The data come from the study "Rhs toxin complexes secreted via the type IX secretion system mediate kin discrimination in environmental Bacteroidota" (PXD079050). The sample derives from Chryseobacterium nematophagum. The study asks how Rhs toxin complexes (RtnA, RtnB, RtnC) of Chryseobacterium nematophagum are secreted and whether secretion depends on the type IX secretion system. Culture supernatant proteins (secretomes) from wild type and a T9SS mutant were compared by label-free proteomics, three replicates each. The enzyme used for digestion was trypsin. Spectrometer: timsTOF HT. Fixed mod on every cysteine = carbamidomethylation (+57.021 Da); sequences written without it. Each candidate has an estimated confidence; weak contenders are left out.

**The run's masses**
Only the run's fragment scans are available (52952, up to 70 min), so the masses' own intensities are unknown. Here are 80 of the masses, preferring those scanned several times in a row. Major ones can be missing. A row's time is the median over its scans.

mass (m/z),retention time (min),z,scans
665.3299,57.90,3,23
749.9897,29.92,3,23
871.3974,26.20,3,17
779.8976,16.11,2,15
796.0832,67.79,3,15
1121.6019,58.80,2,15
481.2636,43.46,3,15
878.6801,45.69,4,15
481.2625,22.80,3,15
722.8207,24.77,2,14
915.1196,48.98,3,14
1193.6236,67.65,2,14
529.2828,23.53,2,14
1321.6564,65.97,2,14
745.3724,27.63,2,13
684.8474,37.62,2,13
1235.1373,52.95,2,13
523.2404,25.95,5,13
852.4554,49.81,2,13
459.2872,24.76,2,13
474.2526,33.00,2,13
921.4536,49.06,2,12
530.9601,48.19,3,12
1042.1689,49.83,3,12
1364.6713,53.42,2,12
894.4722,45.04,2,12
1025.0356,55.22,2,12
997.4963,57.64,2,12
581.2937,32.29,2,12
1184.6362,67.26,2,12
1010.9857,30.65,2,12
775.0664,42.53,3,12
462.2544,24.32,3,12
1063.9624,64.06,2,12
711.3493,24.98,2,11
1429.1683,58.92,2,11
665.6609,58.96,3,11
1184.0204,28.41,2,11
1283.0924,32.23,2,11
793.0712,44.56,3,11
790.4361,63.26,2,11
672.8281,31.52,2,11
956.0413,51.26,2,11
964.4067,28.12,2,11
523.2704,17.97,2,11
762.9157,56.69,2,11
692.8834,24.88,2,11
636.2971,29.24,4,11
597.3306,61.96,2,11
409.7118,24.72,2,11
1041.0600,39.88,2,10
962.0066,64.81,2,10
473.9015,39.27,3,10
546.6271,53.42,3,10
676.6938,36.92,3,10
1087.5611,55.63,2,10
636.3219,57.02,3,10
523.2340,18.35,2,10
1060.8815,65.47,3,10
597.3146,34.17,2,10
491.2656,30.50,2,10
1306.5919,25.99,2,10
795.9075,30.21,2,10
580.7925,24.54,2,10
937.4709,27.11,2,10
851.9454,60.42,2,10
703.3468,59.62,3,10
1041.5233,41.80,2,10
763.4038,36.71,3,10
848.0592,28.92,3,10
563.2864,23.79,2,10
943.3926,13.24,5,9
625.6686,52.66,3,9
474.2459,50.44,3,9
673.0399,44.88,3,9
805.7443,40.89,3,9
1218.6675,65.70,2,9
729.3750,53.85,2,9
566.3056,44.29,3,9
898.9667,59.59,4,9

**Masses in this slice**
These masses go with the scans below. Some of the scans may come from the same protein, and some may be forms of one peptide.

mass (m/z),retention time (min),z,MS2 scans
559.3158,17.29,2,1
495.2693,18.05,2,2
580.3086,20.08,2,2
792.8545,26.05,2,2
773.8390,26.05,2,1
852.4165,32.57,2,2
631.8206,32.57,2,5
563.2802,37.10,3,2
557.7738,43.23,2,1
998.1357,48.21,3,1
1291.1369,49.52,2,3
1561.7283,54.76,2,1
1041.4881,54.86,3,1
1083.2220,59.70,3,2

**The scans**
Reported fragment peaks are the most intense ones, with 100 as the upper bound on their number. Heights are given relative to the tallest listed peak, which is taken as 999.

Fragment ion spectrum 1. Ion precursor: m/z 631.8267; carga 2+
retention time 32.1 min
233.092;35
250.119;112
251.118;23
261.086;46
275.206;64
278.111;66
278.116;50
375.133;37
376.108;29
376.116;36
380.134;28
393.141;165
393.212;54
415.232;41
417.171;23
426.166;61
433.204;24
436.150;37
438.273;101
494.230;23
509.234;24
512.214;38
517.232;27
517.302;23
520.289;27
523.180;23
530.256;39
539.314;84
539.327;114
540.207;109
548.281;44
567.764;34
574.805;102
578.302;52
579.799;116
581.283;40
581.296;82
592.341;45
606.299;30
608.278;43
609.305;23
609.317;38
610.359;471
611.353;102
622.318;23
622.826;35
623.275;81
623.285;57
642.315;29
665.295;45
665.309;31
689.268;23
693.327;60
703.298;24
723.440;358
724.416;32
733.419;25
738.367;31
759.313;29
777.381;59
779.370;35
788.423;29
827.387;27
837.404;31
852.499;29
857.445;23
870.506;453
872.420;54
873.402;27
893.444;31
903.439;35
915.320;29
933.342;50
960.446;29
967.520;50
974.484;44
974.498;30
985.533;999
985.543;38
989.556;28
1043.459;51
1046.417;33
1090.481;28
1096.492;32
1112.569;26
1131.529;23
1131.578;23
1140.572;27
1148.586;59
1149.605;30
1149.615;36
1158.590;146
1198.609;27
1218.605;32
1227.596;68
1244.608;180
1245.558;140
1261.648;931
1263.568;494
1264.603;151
Ions assigned: y_2 +KK 275.206; y_3 +Y 438.273; y_4 +T 539.314; y_5 +A 610.359; y_6 +I 723.440; y_7 +F 870.506; y_8 +D 985.533; y_9 +Y 1148.586; y_9(2+) 574.805; b_2 +NY 278.111; b_3 +D 393.141; b_4 +F 540.207; y_5-18 592.341; y_7-18 852.499; y_8-18 967.520; y_9-17 1131.578; b_2-17 261.086; b_3-18 375.133; b_3-17 376.116; b_4-17 523.180; a_2 250.119; a_4 512.214; p-18(2+) 622.826; internal TYK 393.212; internal YDF 426.166
Likeliest peptide: NYDFIATYKK [0.99]

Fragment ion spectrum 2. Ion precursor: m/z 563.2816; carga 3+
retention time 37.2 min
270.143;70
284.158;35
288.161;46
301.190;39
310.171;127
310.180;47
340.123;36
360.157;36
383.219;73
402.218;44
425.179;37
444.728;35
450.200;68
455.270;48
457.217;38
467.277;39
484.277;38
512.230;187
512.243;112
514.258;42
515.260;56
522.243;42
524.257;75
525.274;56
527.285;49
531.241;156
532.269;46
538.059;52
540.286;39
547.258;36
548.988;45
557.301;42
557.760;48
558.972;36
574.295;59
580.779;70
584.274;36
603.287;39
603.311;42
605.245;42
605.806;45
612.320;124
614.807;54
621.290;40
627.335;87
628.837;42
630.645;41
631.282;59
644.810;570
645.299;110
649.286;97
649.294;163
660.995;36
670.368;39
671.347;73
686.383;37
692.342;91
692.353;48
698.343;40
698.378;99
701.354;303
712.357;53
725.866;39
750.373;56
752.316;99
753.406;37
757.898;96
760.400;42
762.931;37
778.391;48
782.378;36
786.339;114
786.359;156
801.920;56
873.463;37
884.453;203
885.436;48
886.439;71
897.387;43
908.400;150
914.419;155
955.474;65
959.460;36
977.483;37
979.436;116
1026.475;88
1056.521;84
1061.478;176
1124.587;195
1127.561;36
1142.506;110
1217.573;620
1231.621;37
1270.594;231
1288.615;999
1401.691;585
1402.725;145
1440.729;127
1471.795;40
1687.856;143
Ions assigned: y_3 +AHR 383.219; y_4 +M 514.258; y_5 +I 627.335; y_6 +A 698.378; y_8 +GE 884.453; y_9 +A 955.474; y_10 +T 1056.521; y_11 +A 1127.561; y_12(2+) +T 614.807; y_13(2+) +L 671.347; b_11 1061.478; y_12-18(2+) 605.806; b_13-17 1288.615
Likeliest peptide: SQMLTATAGEAIMAHR [0.99]
Looks chimeric with: SSILAGVFQHHSDYK (3+), giving y_4 512.230; y_5 649.294; y_10 1217.573; y_12 1401.691

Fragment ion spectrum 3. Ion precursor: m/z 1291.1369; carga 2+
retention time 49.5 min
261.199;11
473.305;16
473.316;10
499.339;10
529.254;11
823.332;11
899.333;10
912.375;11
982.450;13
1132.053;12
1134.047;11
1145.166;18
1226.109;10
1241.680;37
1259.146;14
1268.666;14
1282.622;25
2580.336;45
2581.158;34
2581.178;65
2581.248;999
Ions assigned: y_4 473.305; y_11 1241.680; b_8-17 823.332; p-17(2+) 1282.622; p 2581.248
Likeliest peptide: YGVDYGNAASDINPNDVETINVLK [0.60]

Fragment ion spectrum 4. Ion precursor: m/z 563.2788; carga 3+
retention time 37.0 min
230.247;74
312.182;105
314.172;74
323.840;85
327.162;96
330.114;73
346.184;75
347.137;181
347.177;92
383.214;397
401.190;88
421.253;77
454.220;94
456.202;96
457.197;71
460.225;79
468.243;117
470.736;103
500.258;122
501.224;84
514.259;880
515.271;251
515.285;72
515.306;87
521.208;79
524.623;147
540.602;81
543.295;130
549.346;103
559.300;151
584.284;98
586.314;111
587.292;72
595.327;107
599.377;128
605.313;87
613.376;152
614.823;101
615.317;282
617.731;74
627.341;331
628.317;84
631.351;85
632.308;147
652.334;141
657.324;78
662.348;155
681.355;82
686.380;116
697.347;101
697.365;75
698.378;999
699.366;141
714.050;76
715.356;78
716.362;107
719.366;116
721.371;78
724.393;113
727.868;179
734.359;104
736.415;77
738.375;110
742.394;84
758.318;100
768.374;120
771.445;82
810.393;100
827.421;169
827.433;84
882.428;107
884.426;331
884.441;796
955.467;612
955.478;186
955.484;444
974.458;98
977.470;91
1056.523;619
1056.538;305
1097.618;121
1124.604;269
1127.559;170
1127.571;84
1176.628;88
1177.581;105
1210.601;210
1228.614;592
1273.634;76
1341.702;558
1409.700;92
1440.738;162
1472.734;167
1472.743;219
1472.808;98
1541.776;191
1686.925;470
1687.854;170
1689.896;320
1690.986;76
Same precursor as scan 2 and at about the same time. Shared peaks include that scan's y_3, y_4, y_5, y_6, y_8, y_9, y_10 and y_11.
Ions assigned: y_2 +HR 312.182; y_3 +A 383.214; y_4 +M 514.259; y_5 +I 627.341; y_5(2+) 314.172; y_6 +A 698.378; y_7 +E 827.421; y_8 +G 884.441; y_9 +A 955.478; y_10 +T 1056.523; y_11 +A 1127.559; y_12 +T 1228.614; y_13 +L 1341.702; y_14 +M 1472.734; b_3 +SQM 347.137; b_4 +L 460.225; b_6 +TA 632.308; y_6-17 681.355; y_7-17 810.393; y_12-18 1210.601; y_13-18(2+) 662.348; y_14-18(2+) 727.868; b_3-17 330.114; b_7-18 715.356
Likeliest peptide: SQMLTATAGEAIMAHR [0.99]

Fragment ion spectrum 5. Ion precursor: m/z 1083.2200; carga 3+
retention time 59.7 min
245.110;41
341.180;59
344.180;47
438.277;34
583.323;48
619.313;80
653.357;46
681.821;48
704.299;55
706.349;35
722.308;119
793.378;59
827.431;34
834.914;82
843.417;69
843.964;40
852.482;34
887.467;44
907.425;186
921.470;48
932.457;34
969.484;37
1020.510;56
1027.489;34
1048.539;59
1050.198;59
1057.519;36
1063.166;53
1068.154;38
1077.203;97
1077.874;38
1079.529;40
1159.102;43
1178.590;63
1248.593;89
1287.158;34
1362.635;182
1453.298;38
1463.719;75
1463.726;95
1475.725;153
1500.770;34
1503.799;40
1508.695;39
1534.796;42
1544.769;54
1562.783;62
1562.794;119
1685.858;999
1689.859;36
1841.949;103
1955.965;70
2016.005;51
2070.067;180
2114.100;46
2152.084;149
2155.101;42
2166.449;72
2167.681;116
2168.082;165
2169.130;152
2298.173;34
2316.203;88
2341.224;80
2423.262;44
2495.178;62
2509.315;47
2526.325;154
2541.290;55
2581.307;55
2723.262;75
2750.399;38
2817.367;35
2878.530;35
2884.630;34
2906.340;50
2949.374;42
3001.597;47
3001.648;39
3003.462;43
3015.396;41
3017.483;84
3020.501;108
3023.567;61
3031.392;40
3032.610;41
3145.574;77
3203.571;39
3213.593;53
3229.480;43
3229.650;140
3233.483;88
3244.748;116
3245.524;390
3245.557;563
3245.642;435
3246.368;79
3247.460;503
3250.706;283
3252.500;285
Ions assigned: y_6 619.313; y_7 +S 706.349; y_8 +S 793.378; y_9 +N 907.425; y_10 +I 1020.510; y_12 +NN 1248.593; y_13 +N 1362.635; y_13(2+) 681.821; y_14 +I 1475.725; y_16 +PI 1685.858; y_18 +GV 1841.949; y_18(2+) 921.470; y_20 +ID 2070.067; y_21 +V 2169.130; y_22 +F 2316.203; y_24 +PL 2526.325; b_7 722.308; b_9 +PL 932.457; b_10 +F 1079.529; b_11 +V 1178.590; b_14 +IDG 1463.719; b_15 +V 1562.783; b_20 2114.100; b_22 +NI 2341.224; y_16-17(2+) 834.914; y_21-17 2152.084; y_22-18 2298.173; y_24-17 2509.315; y_26-18 2750.399; b_7-18 704.299; b_15-18 1544.769; a_15 1534.796; p-18(3+) 1077.203
Likeliest peptide: SFSGTNQPLFVIDGVPIINNNINSSSQATGR [0.99]

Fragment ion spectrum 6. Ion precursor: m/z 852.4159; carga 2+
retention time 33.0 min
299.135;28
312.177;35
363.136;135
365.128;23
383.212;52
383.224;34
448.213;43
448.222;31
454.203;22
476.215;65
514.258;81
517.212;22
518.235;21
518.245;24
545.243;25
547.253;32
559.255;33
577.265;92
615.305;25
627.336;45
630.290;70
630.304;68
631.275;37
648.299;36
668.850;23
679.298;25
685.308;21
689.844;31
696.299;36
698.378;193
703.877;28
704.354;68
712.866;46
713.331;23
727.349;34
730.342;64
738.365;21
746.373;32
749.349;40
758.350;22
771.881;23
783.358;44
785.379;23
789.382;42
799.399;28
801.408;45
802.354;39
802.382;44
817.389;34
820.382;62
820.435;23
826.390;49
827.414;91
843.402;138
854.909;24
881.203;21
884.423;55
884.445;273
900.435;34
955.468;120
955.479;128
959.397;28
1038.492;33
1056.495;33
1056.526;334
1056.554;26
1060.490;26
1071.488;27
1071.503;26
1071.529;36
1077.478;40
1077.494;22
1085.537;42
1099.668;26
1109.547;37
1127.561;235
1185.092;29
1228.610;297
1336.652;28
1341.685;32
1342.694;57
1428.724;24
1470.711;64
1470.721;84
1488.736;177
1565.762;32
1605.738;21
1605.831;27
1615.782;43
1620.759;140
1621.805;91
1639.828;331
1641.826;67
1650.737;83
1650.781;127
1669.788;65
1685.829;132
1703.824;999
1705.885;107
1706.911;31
Relative to scan 2, this peptide measures about 15.99 Da heavier. Shared peaks include scan 2's y_3, y_4, y_5, y_6, y_8, y_9, y_10 and y_11. Shifted by that mass: scan 2's b_11 to 1077.494.
Ions assigned: y_2 +HR 312.177; y_3 +A 383.212; y_4 +M 514.258; y_5 +I 627.336; y_6 +A 698.378; y_7 +E 827.414; y_8 +G 884.445; y_9 +A 955.479; y_10 +T 1056.526; y_11 +A 1127.561; y_12 +T 1228.610; y_13 +L 1341.685; y_14 +M(ox) 1488.736; b_3 +SQM(ox) 363.136; b_4 +L 476.215; b_5 +T 577.265; b_6 +A 648.299; b_7 +T 749.349; b_8 +A 820.382; b_11 +GEA 1077.494; y_11-18 1109.547; y_14-18 1470.721; b_3-64 299.135; b_5-18 559.255; b_6-18 630.290; b_6-17 631.275; b_8-18 802.382; a_4 448.222; p-18(2+) 843.402; p 1703.824
Likeliest peptide: SQM(ox)LTATAGEAIMAHR [0.99]

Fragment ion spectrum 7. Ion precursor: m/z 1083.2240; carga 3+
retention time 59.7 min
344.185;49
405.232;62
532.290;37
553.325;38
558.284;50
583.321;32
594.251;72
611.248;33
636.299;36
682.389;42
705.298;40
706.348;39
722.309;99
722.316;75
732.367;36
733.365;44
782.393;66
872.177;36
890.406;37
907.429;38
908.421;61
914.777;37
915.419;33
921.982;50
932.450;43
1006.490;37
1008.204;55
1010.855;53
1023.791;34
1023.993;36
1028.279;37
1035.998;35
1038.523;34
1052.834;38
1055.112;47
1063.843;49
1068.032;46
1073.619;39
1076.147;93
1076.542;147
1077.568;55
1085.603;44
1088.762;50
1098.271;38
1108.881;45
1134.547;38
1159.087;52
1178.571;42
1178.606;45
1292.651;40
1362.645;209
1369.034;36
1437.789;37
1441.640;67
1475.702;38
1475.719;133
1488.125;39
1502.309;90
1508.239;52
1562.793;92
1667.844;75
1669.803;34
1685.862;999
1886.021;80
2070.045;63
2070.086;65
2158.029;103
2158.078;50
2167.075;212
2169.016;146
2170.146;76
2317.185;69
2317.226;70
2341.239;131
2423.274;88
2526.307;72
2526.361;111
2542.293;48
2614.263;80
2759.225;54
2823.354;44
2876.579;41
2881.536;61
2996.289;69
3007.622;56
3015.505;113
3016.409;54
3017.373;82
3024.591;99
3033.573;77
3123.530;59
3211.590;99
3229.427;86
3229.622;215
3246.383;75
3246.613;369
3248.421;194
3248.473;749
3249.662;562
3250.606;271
The same precursor as scan 5 and at about the same time. The peaks in common include that scan's b_22, y_7, y_9, y_13, y_14, y_16, y_20 and y_24.
Ions assigned: y_5 532.290; y_7 +SS 706.348; y_9 +NS 907.429; y_11 +NI 1134.547; y_13 +NN 1362.645; y_14 +I 1475.719; y_16 +PI 1685.862; y_20 2070.045; y_24 2526.307; b_6 594.251; b_7 +Q 722.309; b_9 +PL 932.450; b_11 +FV 1178.571; b_15 1562.793; b_18 +PII 1886.021; b_22 2341.239; b_24 +NS 2542.293; y_9-17 890.406; y_16-18 1667.844; y_21-17(2+) 1076.542; b_7-17 705.298; b_9-17 915.419
Likeliest peptide: SFSGTNQPLFVIDGVPIINNNINSSSQATGR [0.90]

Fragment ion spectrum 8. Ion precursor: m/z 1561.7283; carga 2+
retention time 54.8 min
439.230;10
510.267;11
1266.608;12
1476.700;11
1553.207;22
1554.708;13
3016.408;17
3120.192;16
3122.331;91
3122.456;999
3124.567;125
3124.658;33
Ions assigned: y_3 +TYR 439.230; y_4 +A 510.267; y_12 1266.608; p-17(2+) 1553.207; p 3122.456
Likeliest peptide: NGPLTFFNDGTNYTNSISLNGGNDVATYR [0.60]

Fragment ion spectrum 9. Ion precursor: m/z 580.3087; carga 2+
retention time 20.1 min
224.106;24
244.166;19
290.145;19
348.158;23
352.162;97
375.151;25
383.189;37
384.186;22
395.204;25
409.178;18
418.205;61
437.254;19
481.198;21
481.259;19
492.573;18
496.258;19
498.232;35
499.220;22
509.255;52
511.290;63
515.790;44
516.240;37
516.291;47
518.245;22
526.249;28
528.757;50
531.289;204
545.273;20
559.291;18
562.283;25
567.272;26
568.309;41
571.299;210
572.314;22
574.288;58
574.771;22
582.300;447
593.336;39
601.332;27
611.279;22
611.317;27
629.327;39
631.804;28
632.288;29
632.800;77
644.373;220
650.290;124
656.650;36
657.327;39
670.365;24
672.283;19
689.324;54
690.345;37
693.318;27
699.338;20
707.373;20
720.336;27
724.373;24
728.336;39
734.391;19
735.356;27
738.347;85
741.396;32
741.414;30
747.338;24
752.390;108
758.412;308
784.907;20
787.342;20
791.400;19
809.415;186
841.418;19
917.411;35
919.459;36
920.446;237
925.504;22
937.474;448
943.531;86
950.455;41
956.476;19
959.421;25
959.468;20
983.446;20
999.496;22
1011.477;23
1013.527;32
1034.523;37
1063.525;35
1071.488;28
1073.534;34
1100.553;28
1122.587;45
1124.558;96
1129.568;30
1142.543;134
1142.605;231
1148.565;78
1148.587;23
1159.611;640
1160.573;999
Ions assigned: y_2 +DR 290.145; y_3 +Q 418.205; y_4 +I 531.289; y_5 +I 644.373; y_6 +N 758.412; y_8 +GK 943.531; y_9(2+) +S 515.790; b_5 516.240; b_6 +I 629.327; y_6-17 741.396; y_9-17 1013.527; b_4-18 384.186; b_5-18 498.232; b_5-17 499.220; b_6-18 611.317; a_6 601.332; p-18(2+) 571.299; p 1159.611; y_9(2+) iso1 516.291
Likeliest peptide: ESGKNIIQDR [0.99]

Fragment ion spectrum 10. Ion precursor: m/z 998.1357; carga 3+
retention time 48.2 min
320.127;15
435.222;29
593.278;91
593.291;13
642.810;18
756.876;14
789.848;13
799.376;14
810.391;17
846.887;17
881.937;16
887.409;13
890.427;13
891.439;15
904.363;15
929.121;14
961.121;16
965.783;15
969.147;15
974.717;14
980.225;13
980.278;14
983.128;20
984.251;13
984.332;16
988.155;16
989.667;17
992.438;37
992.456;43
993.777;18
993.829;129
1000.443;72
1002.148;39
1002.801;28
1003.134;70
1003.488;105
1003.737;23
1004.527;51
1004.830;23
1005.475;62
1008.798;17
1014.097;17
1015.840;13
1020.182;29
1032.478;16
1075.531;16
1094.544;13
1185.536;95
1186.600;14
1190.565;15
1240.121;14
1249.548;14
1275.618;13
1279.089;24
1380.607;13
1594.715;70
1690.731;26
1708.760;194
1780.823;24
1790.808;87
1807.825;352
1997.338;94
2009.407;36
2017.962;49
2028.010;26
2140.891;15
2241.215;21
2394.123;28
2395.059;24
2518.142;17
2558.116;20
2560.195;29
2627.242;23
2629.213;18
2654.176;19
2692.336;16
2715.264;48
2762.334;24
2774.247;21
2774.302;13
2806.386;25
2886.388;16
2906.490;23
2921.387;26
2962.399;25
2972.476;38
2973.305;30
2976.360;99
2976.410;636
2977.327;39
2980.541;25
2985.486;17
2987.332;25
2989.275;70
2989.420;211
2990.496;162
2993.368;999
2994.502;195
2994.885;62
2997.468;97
Ions assigned: y_4 435.222; y_7 +FDI 810.391; y_10 +PDY 1185.536; y_10(2+) 593.278; y_11(2+) +V 642.810; y_22 2394.123; y_23(2+) +Y 1279.089; y_25 +SA 2715.264; b_15 1594.715; b_16 +N 1708.760; b_17 +V 1807.825; b_23 2558.116; b_16-18 1690.731; b_17-17 1790.808; p-17(3+) 992.456
Likeliest peptide: YNSAYSDQHTTVGGLNVPDYFDISNSK [0.90]

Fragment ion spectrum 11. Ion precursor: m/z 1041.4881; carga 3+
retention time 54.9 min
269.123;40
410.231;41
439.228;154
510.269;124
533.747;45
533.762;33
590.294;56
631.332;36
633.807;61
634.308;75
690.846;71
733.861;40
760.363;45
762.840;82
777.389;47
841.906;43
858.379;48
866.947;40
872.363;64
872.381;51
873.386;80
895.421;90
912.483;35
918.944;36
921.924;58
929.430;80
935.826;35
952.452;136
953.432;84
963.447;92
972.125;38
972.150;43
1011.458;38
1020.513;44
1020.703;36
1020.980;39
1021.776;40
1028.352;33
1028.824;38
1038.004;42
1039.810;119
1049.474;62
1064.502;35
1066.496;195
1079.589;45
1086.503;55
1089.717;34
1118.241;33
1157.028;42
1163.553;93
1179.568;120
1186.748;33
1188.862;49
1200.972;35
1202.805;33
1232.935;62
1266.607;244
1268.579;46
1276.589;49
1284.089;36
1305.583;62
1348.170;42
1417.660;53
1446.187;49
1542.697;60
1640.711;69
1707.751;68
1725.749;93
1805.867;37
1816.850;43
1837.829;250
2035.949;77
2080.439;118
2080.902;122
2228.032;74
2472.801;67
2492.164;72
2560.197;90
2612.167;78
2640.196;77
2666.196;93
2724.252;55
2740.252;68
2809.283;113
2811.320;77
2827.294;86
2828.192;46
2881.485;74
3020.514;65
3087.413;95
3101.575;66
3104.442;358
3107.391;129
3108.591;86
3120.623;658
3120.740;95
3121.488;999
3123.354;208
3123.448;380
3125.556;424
Ions assigned: y_3 +TYR 439.228; y_4 +A 510.269; y_8 895.421; y_9 +G 952.452; y_10 +N 1066.496; y_10(2+) 533.747; y_11 +L 1179.568; y_11(2+) 590.294; y_12 +S 1266.607; y_12(2+) 633.807; y_14(2+) +SI 733.861; y_24 2640.196; b_3 +NGP 269.123; b_7 777.389; b_14 1542.697; b_21 2228.032; y_10-17 1049.474; y_25-17 2724.252; b_7-17 760.363; b_16-18 1725.749; b_26-18 2666.196; y_12(2+) iso1 634.308
Likeliest peptide: NGPLTFFNDGTNYTNSISLNGGNDVATYR [0.90]

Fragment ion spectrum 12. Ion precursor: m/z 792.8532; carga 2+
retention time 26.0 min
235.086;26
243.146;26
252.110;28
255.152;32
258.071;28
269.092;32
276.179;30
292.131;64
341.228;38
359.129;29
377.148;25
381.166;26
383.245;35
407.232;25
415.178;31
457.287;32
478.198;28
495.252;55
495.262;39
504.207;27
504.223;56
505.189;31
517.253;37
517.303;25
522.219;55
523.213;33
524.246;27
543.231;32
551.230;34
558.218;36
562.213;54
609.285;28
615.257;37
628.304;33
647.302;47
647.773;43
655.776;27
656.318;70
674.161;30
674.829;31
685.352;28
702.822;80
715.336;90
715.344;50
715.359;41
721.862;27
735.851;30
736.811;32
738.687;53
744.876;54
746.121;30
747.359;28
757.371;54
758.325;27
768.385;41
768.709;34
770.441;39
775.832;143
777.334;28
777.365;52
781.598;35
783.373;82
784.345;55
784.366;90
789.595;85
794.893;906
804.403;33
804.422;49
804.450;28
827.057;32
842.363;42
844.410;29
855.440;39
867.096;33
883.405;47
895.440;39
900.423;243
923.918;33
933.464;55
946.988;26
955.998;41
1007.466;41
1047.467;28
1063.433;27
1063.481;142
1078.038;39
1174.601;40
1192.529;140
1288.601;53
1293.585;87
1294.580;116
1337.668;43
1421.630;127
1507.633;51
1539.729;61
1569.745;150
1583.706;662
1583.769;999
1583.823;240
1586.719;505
Ions assigned: y_4 495.252; y_6 +GY 715.344; y_8 +GQ 900.423; y_9 +Y 1063.481; y_10 +E 1192.529; y_11 +T 1293.585; y_11(2+) 647.302; y_12 +Q 1421.630; b_2 +YQ 292.131; b_4 +TE 522.219; y_8-17 883.405; b_4-18 504.207; b_4-17 505.189; p-17(2+) 784.345; y_11 iso1 1294.580
Likeliest peptide: YQTEYGQGYYGQK [0.90]

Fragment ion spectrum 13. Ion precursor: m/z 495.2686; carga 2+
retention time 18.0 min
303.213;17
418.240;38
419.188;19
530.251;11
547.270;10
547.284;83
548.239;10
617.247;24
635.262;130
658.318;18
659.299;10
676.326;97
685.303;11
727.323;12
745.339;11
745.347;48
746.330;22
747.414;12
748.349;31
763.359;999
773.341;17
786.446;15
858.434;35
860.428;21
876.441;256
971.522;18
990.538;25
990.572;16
Ions assigned: y_2 +RK 303.213; y_3 +D 418.240; y_4 +E 547.284; y_5 +E 676.326; y_6 +S 763.359; y_7 +L 876.441; y_4-17 530.251; y_5-18 658.318; y_5-17 659.299; y_6-18 745.347; y_6-17 746.330; y_7-18 858.434
Likeliest peptide: LLSEEDRK [0.99]

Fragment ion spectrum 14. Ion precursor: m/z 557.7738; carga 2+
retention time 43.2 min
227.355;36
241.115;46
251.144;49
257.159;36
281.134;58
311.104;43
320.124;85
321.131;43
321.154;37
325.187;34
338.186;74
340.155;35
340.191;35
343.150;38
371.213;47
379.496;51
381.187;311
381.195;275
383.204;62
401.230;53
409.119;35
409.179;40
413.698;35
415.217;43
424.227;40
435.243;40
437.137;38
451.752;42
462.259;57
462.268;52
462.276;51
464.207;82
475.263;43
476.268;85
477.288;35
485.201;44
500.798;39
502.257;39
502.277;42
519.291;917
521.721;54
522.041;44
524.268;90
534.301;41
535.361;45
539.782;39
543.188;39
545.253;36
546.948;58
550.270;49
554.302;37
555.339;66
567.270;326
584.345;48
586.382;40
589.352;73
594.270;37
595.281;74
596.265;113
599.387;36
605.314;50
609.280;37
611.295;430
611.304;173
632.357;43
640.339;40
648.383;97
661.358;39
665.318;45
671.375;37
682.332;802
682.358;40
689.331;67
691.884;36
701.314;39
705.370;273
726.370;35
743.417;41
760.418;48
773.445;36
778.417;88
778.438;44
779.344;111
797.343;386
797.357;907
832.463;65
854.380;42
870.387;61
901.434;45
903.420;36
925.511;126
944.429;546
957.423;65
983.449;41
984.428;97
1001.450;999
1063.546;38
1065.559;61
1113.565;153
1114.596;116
Ions assigned: y_2 +YR 338.186; y_3 +W 524.268; y_4 +S 611.295; y_5 +A 682.332; y_6 +D 797.357; y_7 +F 944.429; y_8 +G 1001.450; y_2-17 321.154; y_4-17 594.270; y_6-18 779.344; y_7-17(2+) 464.207; y_8-17 984.428; internal GFD 320.124
Likeliest peptide: IGFDASWYR [0.99]

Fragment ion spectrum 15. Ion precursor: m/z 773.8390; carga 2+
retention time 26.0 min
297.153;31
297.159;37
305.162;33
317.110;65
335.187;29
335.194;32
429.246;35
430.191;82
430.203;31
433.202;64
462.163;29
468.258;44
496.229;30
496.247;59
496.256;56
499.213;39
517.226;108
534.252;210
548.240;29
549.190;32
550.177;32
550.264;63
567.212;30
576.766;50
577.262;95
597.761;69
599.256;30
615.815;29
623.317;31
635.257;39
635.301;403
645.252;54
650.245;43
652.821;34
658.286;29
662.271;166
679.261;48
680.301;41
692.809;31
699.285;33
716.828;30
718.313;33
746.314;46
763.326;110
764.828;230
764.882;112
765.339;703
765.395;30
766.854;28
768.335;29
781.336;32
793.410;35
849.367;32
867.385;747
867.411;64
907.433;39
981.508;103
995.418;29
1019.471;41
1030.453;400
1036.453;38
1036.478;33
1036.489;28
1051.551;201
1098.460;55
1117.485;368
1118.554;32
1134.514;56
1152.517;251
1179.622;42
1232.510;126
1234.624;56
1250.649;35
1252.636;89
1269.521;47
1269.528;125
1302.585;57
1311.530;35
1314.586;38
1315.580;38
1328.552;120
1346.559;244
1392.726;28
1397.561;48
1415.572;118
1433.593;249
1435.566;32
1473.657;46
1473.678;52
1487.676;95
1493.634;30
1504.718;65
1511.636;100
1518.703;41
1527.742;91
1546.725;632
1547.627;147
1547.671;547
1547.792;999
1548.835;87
Ions assigned: y_3 +EER 433.202; y_4 +T 534.252; y_5 +T 635.301; y_7 +TM 867.385; y_8 +Y 1030.453; y_9 +S 1117.485; y_10 +D 1232.510; y_11 +N 1346.559; y_12 +S 1433.593; b_4 430.191; b_5 +S 517.226; b_7 +YT 781.336; y_11-18 1328.552; y_12-18 1415.572; b_3-18 297.153; b_5-18 499.213; b_6-18 662.271; b_7-18 763.326; b_9-18 995.418; p-18(2+) 764.828; internal SND 317.110
Likeliest peptide: LSNDSYTMTTEER [0.99]

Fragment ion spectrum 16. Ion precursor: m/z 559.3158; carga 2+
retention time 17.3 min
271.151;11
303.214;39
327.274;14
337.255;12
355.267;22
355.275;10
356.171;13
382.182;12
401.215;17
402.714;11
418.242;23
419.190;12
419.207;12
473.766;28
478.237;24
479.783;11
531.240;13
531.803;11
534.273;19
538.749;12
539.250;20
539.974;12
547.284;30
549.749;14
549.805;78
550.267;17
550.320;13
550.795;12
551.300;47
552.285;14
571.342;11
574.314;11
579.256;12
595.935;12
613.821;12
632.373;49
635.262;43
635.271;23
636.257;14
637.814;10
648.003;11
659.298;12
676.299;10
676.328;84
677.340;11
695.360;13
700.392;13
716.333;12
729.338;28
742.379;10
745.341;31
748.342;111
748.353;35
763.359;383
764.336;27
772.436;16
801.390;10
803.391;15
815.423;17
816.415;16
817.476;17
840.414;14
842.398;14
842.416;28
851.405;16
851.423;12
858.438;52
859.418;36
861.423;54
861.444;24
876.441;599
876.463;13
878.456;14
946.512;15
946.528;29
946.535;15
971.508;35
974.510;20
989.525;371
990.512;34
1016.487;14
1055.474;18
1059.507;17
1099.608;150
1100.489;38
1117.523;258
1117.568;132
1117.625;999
Compared with scan 13, the neutral mass is about 128.09 Da heavier. Recurring here: scan 13's y_2, y_3, y_4, y_5, y_6 and y_7.
Ions assigned: y_2 +RK 303.214; y_3 +D 418.242; y_4 +E 547.284; y_5 +E 676.328; y_6 +S 763.359; y_6(2+) 382.182; y_7 +L 876.441; y_8 +L 989.525; b_3 +KLL 355.267; b_5 +SE 571.342; b_6 +E 700.392; b_7 +D 815.423; b_8 +R 971.508; y_3-17 401.215; y_5-17 659.298; y_6-18 745.341; y_7-18 858.438; y_7-17 859.418; b_3-18 337.255; a_3 327.274; p-17(2+) 550.795; p 1117.625
Likeliest peptide: KLLSEEDRK [0.99]

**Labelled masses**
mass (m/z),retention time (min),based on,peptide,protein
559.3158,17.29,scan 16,KLLSEEDRK,typA
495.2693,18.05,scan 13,LLSEEDRK,typA
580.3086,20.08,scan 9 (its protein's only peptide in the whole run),ESGKNIIQDR,Deoxynucleoside kinase (A0A3M7TKJ7) (rests on one peptide)
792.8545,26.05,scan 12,YQTEYGQGYYGQK,SusC/RagA family TonB-linked outer membrane protein (A0A3M7L7P7)
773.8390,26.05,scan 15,LSNDSYTMTTEER,SusC/RagA family TonB-linked outer membrane protein (A0A3M7L7P7)
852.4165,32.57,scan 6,SQM(ox)LTATAGEAIMAHR,typA
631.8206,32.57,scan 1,NYDFIATYKK,SusC/RagA family TonB-linked outer membrane protein (A0A3M7L7P7)
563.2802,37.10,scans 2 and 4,SQMLTATAGEAIMAHR,typA
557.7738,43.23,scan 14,IGFDASWYR,SusC/RagA family TonB-linked outer membrane protein (A0A3M7L7P7)
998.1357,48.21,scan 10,YNSAYSDQHTTVGGLNVPDYFDISNSK,SusC/RagA family TonB-linked outer membrane protein (A0A3M7L7P7)
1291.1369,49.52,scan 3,YGVDYGNAASDINPNDVETINVLK (uncertain),"SusC/RagA family TonB-linked outer membrane protein (A0A3M7L7P7), if the peptide is right"
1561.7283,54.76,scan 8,NGPLTFFNDGTNYTNSISLNGGNDVATYR (uncertain),"SusC/RagA family TonB-linked outer membrane protein (A0A3M7L7P7), if the peptide is right"
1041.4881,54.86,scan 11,NGPLTFFNDGTNYTNSISLNGGNDVATYR,SusC/RagA family TonB-linked outer membrane protein (A0A3M7L7P7)
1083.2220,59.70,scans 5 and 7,SFSGTNQPLFVIDGVPIINNNINSSSQATGR,SusC/RagA family TonB-linked outer membrane protein (A0A3M7L7P7)

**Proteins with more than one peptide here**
- Scans 1, 5, 7, 10, 11, 12, 14 and 15: 7 peptides of SusC/RagA family TonB-linked outer membrane protein (D1632_16910, A0A3M7L7P7). These scans cover residues 104-134, 210-222, 277-305, 454-466, 499-508, 526-552 and 691-699 of its 1019 residues. Scans 3 and 8 may belong here too.
- Scans 2, 4, 6, 13 and 16: 3 peptides of Large ribosomal subunit assembly factor BipA (typA, A0A3M7L8W5). These scans cover residues 449-464 and 585-593 of its 600 residues.